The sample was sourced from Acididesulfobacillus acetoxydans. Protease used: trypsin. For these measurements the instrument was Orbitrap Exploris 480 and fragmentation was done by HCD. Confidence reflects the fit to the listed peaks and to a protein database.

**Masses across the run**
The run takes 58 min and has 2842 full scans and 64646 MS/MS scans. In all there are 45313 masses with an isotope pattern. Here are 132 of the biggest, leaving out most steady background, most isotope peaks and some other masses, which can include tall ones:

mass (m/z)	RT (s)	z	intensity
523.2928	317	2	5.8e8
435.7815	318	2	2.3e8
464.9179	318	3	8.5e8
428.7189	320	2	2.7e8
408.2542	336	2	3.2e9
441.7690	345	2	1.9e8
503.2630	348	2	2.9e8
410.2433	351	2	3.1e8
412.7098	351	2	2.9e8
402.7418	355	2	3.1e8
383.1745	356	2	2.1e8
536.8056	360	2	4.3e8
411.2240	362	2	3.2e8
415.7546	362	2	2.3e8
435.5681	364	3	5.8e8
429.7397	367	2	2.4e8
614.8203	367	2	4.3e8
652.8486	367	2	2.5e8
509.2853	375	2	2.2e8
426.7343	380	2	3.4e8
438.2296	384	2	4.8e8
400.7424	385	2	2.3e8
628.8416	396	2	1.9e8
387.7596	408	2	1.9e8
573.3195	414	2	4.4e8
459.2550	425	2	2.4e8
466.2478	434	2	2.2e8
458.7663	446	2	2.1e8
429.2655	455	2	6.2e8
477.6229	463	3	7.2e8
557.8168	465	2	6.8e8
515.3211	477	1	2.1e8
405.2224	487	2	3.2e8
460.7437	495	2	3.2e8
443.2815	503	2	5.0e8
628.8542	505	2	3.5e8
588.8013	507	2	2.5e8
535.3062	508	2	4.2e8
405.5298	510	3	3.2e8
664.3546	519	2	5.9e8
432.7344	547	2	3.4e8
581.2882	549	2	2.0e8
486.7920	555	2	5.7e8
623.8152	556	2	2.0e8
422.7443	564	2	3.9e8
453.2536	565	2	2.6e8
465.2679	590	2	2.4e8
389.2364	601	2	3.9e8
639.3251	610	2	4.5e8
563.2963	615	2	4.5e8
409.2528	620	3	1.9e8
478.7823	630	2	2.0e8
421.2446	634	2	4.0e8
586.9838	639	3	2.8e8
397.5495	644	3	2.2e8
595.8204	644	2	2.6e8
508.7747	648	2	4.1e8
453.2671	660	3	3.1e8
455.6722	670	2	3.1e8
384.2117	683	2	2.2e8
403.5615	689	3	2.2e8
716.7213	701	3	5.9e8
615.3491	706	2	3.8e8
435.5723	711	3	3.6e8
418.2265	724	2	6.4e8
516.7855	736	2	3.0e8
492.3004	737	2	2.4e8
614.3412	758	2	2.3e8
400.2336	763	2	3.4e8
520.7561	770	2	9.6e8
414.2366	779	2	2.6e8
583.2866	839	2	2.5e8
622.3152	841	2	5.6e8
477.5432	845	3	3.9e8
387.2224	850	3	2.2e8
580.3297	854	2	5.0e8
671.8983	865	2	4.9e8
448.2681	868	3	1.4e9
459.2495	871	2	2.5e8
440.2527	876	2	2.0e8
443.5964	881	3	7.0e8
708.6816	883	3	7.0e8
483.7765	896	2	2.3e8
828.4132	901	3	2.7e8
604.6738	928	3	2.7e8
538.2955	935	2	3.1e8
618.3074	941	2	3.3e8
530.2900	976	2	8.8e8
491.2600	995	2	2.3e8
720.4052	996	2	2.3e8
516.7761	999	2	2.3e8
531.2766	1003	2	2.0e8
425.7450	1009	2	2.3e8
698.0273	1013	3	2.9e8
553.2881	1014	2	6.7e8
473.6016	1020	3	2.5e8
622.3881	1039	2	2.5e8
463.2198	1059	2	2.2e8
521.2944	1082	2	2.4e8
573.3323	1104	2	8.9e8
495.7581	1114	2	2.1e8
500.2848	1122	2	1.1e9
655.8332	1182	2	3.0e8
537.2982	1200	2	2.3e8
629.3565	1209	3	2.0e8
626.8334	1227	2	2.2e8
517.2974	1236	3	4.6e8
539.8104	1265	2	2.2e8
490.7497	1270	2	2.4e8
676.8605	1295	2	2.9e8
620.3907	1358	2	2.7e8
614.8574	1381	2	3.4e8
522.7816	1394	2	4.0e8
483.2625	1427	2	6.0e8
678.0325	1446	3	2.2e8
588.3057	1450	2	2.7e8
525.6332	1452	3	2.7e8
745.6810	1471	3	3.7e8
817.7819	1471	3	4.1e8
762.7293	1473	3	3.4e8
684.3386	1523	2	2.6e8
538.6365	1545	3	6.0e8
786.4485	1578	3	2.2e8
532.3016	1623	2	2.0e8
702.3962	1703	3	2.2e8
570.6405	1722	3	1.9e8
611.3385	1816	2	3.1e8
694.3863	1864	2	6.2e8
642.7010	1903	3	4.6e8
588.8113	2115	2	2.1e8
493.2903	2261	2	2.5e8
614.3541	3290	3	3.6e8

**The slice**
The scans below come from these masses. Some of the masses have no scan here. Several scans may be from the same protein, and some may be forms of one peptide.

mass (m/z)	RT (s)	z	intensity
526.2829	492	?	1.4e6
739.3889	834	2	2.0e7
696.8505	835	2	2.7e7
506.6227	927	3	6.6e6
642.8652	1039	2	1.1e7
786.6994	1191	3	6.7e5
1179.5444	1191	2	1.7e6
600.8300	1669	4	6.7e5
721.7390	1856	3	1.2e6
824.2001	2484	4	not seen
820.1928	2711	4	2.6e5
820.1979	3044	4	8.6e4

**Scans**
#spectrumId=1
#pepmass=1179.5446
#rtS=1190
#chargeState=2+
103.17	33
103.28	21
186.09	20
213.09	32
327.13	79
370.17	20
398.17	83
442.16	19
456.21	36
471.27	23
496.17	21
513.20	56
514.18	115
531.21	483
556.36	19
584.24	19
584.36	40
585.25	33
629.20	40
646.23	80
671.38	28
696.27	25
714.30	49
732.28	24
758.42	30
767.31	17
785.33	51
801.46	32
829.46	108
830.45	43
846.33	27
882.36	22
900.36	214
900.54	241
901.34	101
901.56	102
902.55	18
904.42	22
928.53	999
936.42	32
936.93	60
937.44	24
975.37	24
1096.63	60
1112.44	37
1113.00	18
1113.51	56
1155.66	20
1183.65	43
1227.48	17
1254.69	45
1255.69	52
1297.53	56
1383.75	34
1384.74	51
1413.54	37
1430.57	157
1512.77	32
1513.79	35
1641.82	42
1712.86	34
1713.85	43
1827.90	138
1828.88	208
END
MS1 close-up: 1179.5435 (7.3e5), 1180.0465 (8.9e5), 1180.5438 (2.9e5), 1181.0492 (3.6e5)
Top hit: IRSNISSAVPASAEEEADPDNAD (0.99)
Protein: Protein RecA (recA, A0A8S0WQA3)
Assigned peaks: 186.09 internal NA, 213.09 internal DP, 327.13 internal PDN, 398.17 internal PDNA, 442.16 internal DPDN, 456.21 internal PASAE, 471.27 b4+, 513.20 y5-H2O+, 514.18 y5-NH3+, 531.21 y5+, 584.36 b5+, 585.25 internal PASAEE, 629.20 y6-NH3+, 646.23 y6+, 671.38 b6+, 758.42 b7+, 801.46 a8+, 829.46 b8+, 846.33 y8+, 900.54 a9+, 928.53 b9+, 975.37 y9+, 1096.63 b11+, 1113.00 b22++, 1155.66 a12+, 1183.65 b12+, 1254.69 b13+, 1255.69 b13+ 13C, 1383.75 b14+, 1384.74 b14+ 13C, 1413.54 y14-NH3+, 1430.57 y14+, 1512.77 b15+, 1641.82 b16+, 1712.86 b17+, 1713.85 b17+ 13C, 1827.90 b18+

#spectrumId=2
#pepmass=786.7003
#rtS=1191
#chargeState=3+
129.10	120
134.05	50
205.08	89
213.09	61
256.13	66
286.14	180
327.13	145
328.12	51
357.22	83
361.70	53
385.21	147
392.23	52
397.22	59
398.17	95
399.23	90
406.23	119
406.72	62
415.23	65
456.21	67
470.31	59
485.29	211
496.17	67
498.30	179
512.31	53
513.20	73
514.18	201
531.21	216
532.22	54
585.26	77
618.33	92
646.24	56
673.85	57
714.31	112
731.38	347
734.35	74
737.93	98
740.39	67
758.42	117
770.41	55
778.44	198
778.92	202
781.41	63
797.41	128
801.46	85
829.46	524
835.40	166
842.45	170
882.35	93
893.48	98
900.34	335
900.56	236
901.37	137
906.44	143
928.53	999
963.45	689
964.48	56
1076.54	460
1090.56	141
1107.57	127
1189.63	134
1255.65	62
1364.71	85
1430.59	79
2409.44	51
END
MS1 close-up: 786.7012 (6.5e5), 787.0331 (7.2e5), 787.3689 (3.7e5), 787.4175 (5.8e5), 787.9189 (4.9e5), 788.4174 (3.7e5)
The same neutral mass as scan 1, in a different charge state and at about the same time. The peaks in common include that scan's b7+, b8+, b9+, y5+ and y6+.
Top hit: IRSNISSAVPASAEEEADPDNAD (0.90)
Protein: Protein RecA (recA, A0A8S0WQA3)
Assigned peaks: 134.05 y1+, 205.08 y2+, 256.13 internal PAS, 327.13 internal PDN, 328.12 internal DPD, 398.17 internal PDNA, 406.23 b8-H2O++, 406.72 b8-NH3++, 415.23 b8++, 456.21 internal PASAE, 513.20 y5-H2O+, 514.18 y5-NH3+, 531.21 y5+, 585.26 internal PASAEE, 646.24 y6+, 758.42 b7+, 801.46 a8+, 829.46 b8+, 928.53 b9+
Probably mixed in: VGEVILGATSEQGGTR, 2+, precursor 787.42. Ions: 286.14 b3+, 385.21 b4+, 498.30 b5+, 734.35 y7+, 906.44 y9+, 963.45 y10+, 1076.54 y11+, 1189.63 y12+

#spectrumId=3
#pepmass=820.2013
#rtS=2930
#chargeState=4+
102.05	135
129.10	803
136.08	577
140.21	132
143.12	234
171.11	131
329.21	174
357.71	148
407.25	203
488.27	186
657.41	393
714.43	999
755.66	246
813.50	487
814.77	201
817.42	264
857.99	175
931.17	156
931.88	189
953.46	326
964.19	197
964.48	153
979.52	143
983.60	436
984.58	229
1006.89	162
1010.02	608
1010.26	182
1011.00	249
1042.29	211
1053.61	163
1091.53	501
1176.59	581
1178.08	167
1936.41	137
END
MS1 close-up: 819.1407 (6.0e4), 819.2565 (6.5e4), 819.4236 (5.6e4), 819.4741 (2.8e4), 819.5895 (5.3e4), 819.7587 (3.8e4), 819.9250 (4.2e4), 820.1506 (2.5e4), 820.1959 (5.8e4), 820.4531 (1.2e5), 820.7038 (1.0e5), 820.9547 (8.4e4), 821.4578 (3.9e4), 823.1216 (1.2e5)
Top hit: MEKVDIFQDIAERTGGDIYIGIVGPVRTGK (0.60)
Protein: Stage IV sporulation protein A (DEACI_2607, A0A8S0Y3G1), if the peptide is right
Assigned peaks: 102.05 E immonium, 129.10 y1-H2O+, 136.08 Y immonium, 143.12 internal IG-CO, 171.11 internal IG, 329.21 y6++, 357.71 y7++, 407.25 y8++, 488.27 b4+, 657.41 y6+, 714.43 y7+, 813.50 y8+, 953.46 b17++, 983.60 y10+, 1010.02 b18++, 1091.53 b19++, 1176.59 b21++

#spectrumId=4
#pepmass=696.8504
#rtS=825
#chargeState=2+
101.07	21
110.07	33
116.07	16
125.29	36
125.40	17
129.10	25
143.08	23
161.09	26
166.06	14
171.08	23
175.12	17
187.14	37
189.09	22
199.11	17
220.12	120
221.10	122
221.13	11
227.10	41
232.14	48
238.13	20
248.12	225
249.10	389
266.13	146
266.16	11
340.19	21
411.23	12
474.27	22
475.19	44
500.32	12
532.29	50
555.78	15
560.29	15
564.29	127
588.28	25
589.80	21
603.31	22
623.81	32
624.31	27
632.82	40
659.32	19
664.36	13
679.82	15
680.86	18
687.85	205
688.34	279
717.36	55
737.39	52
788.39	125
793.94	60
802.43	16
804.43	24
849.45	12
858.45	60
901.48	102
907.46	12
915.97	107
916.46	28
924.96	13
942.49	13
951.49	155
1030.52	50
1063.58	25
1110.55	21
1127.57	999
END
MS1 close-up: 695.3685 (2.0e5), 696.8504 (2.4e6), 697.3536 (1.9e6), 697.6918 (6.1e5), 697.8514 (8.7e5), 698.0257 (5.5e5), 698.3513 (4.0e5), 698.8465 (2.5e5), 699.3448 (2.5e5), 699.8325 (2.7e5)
Top hit: QHPEIANEIEGR (0.99)
Protein: Protein RecA (recA, A0A8S0WQA3)
Assigned peaks: 101.07 a1+, 110.07 H immonium, 175.12 y1+, 199.11 internal PE-CO, 227.10 internal PE, 232.14 y2+, 238.13 a2+, 248.12 b2-H2O+, 249.10 b2-NH3+, 266.13 b2+, 340.19 internal PEI, 411.23 internal PEIA, 474.27 y4+, 475.19 b4-NH3+, 564.29 y10++, 588.28 b5-NH3+, 603.31 y5+, 623.81 y11-H2O++, 624.31 y11-NH3++, 632.82 y11++, 659.32 b6-NH3+, 687.85 p-H2O++, 688.34 p-NH3++, 717.36 y6+, 788.39 y7+, 901.48 y8+, 1030.52 y9+, 1110.55 y10-NH3+, 1127.57 y10+

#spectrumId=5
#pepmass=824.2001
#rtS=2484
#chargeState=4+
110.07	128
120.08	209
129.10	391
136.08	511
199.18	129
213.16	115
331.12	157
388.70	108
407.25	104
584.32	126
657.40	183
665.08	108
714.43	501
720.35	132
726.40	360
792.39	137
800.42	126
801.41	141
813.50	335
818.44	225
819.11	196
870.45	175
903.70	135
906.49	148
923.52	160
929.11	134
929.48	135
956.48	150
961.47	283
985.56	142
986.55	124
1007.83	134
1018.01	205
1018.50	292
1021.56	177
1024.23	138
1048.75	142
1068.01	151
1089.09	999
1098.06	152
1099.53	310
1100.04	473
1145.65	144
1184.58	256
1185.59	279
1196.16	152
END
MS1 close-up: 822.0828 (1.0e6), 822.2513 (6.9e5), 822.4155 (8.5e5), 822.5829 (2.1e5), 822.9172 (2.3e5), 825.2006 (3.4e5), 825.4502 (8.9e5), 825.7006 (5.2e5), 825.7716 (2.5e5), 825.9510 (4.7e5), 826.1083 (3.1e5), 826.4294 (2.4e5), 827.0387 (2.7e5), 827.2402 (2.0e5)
Top hit: M[+15.9949]EKVDIFQDIAERTGGDIYIGIVGPVRTGK (0.60)
Protein: Stage IV sporulation protein A (DEACI_2607, A0A8S0Y3G1), if the peptide is right
Assigned peaks: 120.08 F immonium, 129.10 y1-H2O+, 136.08 Y immonium, 331.12 internal TGGD, 407.25 y8++, 657.40 y6+, 714.43 y7+, 813.50 y8+, 961.47 b17++, 985.56 y19-H2O++, 1018.01 b18++, 1018.50 b18++ 13C, 1021.56 y20-NH3++, 1099.53 b19++, 1100.04 b19++ 13C, 1184.58 b21++

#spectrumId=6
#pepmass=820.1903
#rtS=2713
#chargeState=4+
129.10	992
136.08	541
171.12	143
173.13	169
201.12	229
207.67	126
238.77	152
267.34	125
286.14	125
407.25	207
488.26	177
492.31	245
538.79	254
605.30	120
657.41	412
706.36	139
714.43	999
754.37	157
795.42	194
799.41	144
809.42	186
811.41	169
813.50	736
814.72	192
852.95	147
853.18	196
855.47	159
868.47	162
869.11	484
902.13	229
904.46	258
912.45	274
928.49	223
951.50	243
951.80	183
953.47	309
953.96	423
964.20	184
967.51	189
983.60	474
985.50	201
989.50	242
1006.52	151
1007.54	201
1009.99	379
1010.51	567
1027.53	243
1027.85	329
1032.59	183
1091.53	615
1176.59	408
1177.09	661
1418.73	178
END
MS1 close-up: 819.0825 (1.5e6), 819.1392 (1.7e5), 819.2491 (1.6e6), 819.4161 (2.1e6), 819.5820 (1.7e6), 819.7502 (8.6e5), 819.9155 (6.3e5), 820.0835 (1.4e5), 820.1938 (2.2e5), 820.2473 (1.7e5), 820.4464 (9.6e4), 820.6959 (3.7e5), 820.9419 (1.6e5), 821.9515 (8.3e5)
Top hit: MEKVDIFQDIAERTGGDIYIGIVGPVRTGK (0.90)
Protein: Stage IV sporulation protein A (DEACI_2607, A0A8S0Y3G1)
Assigned peaks: 129.10 y1-H2O+, 136.08 Y immonium, 407.25 y8++, 488.26 b4+, 492.31 y10++, 657.41 y6+, 714.43 y7+, 813.50 y8+, 953.47 b17++, 983.60 y10+, 1009.99 b18++, 1091.53 b19++, 1176.59 b21++, 1177.09 b21++ 13C

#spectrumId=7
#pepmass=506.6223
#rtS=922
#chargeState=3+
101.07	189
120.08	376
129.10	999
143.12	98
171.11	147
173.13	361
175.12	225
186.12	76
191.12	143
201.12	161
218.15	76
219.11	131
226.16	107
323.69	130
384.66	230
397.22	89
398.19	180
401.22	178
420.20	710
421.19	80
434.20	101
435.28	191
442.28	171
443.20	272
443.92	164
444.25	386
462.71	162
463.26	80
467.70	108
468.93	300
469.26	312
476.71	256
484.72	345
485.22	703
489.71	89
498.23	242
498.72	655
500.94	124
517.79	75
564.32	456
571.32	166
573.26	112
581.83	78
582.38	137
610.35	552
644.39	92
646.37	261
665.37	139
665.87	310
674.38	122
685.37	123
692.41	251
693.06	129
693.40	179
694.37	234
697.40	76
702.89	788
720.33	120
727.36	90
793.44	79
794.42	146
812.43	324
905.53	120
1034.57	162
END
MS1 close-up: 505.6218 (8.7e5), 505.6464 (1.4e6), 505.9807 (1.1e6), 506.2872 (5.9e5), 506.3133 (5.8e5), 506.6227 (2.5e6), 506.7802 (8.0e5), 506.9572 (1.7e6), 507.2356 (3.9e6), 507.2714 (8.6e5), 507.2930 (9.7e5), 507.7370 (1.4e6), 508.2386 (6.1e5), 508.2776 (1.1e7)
Top hit: LGQGKENVKEFLR (0.99)
Protein: Protein RecA (recA, A0A8S0WQA3)
Assigned peaks: 101.07 Q immonium, 120.08 F immonium, 143.12 a2+, 171.11 b2+, 175.12 y1+, 435.28 y3+, 468.93 y12+++, 469.26 b9-NH3++, 500.94 p-NH3+++, 517.79 y8++, 564.32 y4+, 581.83 y9++, 610.35 y10++, 665.37 y11-H2O++, 665.87 y11-NH3++, 674.38 y11++, 692.41 y5+, 694.37 y12-NH3++, 702.89 y12++, 905.53 y7+, 1034.57 y8+

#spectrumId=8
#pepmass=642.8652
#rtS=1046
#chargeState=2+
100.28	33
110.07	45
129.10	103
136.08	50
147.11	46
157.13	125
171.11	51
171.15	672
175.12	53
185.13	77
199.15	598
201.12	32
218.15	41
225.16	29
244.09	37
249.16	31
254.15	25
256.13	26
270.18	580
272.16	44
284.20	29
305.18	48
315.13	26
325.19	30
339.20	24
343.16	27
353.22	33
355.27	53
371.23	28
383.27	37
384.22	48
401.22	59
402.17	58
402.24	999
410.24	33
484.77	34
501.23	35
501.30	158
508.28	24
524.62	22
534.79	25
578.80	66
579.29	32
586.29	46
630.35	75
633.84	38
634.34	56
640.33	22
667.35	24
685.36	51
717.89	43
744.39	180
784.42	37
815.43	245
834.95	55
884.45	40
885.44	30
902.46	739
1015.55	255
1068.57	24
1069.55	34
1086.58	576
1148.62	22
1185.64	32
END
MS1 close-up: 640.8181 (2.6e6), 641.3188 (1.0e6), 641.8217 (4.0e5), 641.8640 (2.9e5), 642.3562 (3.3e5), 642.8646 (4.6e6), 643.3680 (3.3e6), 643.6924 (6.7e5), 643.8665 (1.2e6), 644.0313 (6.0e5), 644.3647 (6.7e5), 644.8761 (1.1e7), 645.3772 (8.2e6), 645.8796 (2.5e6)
Top hit: VVALSANEVPSAK (0.99)
Protein: Phosphate acetyltransferase (DEACI_0827, A0A8S0WQP3)
Assigned peaks: 129.10 y1-H2O+, 147.11 y1+, 157.13 internal AL-CO, 171.11 internal VA, 171.15 a2+, 185.13 internal AL, 199.15 b2+, 201.12 y2-NH3+, 218.15 y2+, 244.09 internal NE, 254.15 internal ALS-H2O, 256.13 internal PSA, 270.18 b3+, 272.16 internal ALS, 284.20 internal VAL, 305.18 y3+, 315.13 internal ANE, 343.16 internal NEV, 355.27 a4+, 371.23 internal VALS, 383.27 b4+, 384.22 y4-H2O+, 402.17 internal SANE, 402.24 y4+, 501.30 y5+, 508.28 y10++, 534.79 y11-H2O++, 630.35 y6+, 744.39 y7+, 784.42 b8+, 815.43 y8+, 884.45 y9-H2O+, 885.44 y9-NH3+, 902.46 y9+, 1015.55 y10+, 1068.57 y11-H2O+, 1069.55 y11-NH3+, 1086.58 y11+, 1185.64 y12+

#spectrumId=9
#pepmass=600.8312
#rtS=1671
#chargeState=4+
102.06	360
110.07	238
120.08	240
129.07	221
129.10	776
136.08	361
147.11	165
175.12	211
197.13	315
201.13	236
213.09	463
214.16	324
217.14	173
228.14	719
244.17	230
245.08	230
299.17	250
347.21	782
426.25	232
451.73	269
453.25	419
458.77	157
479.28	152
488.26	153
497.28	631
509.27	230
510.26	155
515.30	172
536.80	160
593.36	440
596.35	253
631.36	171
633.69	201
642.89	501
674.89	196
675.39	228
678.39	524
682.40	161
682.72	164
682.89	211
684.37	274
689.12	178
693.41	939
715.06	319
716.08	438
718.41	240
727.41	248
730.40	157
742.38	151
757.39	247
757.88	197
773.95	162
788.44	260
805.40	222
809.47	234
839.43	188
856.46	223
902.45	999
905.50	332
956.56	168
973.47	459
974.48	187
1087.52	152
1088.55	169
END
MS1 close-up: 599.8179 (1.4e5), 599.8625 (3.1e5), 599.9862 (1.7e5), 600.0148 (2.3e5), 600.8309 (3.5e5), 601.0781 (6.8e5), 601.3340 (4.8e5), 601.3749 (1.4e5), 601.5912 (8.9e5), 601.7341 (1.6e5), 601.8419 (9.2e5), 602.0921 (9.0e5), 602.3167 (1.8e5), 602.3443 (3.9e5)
Top hit: QIGLDLGKAELIDEPDPVAAAHK (0.90)
Protein: Phosphate acetyltransferase (DEACI_0827, A0A8S0WQP3)
Assigned peaks: 102.06 E immonium, 110.07 H immonium, 129.10 y1-H2O+, 147.11 y1+, 214.16 a2+, 299.17 b3+, 347.21 y7++, 426.25 y4+, 453.25 y9++, 497.28 y5+, 509.27 b5-H2O+, 510.26 b5-NH3+, 596.35 y6+, 674.89 b13-H2O++, 675.39 b13-H2O++ 13C, 693.41 y7+, 788.44 b15-NH3++, 905.50 y9+

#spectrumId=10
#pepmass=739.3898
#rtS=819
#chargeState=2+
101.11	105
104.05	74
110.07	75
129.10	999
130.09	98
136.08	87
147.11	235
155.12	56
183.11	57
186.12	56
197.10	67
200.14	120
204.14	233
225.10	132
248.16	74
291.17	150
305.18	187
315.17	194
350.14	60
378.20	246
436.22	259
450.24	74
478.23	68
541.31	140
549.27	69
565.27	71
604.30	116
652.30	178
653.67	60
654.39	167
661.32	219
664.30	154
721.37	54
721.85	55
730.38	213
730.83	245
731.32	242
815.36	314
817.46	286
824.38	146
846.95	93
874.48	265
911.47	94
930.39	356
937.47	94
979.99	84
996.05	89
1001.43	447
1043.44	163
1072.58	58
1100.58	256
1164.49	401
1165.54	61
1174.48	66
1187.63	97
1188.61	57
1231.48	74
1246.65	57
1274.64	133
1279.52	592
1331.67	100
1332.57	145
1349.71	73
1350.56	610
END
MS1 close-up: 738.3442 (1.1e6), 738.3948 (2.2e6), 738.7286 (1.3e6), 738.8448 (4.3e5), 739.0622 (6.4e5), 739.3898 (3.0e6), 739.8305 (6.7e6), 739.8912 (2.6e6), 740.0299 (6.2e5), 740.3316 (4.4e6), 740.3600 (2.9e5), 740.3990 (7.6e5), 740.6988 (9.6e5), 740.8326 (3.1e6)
Top hit: GRVVEIYGPESSGK (0.99)
Protein: Protein RecA (recA, A0A8S0WQA3)
Assigned peaks: 101.11 K immonium, 129.10 y1-H2O+, 130.09 y1-NH3+, 136.08 Y immonium, 147.11 y1+, 186.12 y2-H2O+, 197.10 b2-NH3+, 204.14 y2+, 291.17 y3+, 378.20 y4+, 541.31 b5+, 604.30 y6+, 654.39 b6+, 661.32 y7+, 730.38 p-H2O++, 817.46 b7+, 824.38 y8+, 874.48 b8+, 937.47 y9+, 1072.58 a10+, 1100.58 b10+, 1246.65 a12+, 1274.64 b12+, 1331.67 b13+

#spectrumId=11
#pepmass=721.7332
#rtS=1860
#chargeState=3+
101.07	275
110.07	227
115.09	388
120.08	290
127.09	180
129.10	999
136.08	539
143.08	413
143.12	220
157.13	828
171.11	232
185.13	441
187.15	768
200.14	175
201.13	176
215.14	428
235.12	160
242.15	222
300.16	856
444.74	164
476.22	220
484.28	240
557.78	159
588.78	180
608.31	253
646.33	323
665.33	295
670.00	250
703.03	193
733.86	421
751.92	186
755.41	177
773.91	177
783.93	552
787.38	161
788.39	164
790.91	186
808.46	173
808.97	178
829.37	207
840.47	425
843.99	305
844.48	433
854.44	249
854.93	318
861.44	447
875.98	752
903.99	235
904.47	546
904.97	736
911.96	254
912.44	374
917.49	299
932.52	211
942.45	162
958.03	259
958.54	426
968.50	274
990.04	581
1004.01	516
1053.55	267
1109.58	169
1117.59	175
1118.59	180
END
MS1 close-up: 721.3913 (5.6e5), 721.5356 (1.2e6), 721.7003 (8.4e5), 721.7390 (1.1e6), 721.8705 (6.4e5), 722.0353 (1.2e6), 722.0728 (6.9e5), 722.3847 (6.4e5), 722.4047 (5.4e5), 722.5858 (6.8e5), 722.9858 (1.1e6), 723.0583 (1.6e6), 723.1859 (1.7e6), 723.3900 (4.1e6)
Top hit: ALDIALGQIEKQFGKGSIM[+15.9949]K (0.90)
Protein: Protein RecA (recA, A0A8S0WQA3)
Assigned peaks: 101.07 Q immonium, 120.08 F immonium, 129.10 y1-H2O+, 157.13 a2+, 185.13 b2+, 242.15 internal ALG, 300.16 b3+, 484.28 b5+, 751.92 y14-CH4SO++, 755.41 y13++, 783.93 y14++, 840.47 y15++, 875.98 y16++, 932.52 y17++, 958.03 y18-CH4SO++, 958.54 y18-CH4SO++ 13C, 990.04 y18++

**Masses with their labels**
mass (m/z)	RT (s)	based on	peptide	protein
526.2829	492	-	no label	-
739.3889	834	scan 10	GRVVEIYGPESSGK	recA
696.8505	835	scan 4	QHPEIANEIEGR	recA
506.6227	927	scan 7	LGQGKENVKEFLR	recA
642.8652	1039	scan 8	VVALSANEVPSAK	Phosphate acetyltransferase (A0A8S0WQP3)
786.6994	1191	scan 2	IRSNISSAVPASAEEEADPDNAD	recA
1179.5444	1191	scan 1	IRSNISSAVPASAEEEADPDNAD	recA
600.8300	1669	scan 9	QIGLDLGKAELIDEPDPVAAAHK	Phosphate acetyltransferase (A0A8S0WQP3)
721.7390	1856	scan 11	ALDIALGQIEKQFGKGSIM[+15.9949]K	recA
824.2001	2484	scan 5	M[+15.9949]EKVDIFQDIAERTGGDIYIGIVGPVRTGK (uncertain)	Stage IV sporulation protein A (A0A8S0Y3G1), if the peptide is right
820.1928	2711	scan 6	MEKVDIFQDIAERTGGDIYIGIVGPVRTGK	Stage IV sporulation protein A (A0A8S0Y3G1)
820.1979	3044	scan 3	MEKVDIFQDIAERTGGDIYIGIVGPVRTGK (uncertain)	Stage IV sporulation protein A (A0A8S0Y3G1), if the peptide is right

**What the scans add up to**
- Scans 1, 2, 4, 7, 10 and 11: 5 peptides of Protein RecA (recA, A0A8S0WQA3). These scans cover residues 9-28, 60-73 and 299-346 of its 346 residues.
- Scans 8 and 9: 2 peptides of Phosphate acetyltransferase (DEACI_0827, A0A8S0WQP3). These scans cover residues 61-83 and 175-187 of its 303 residues.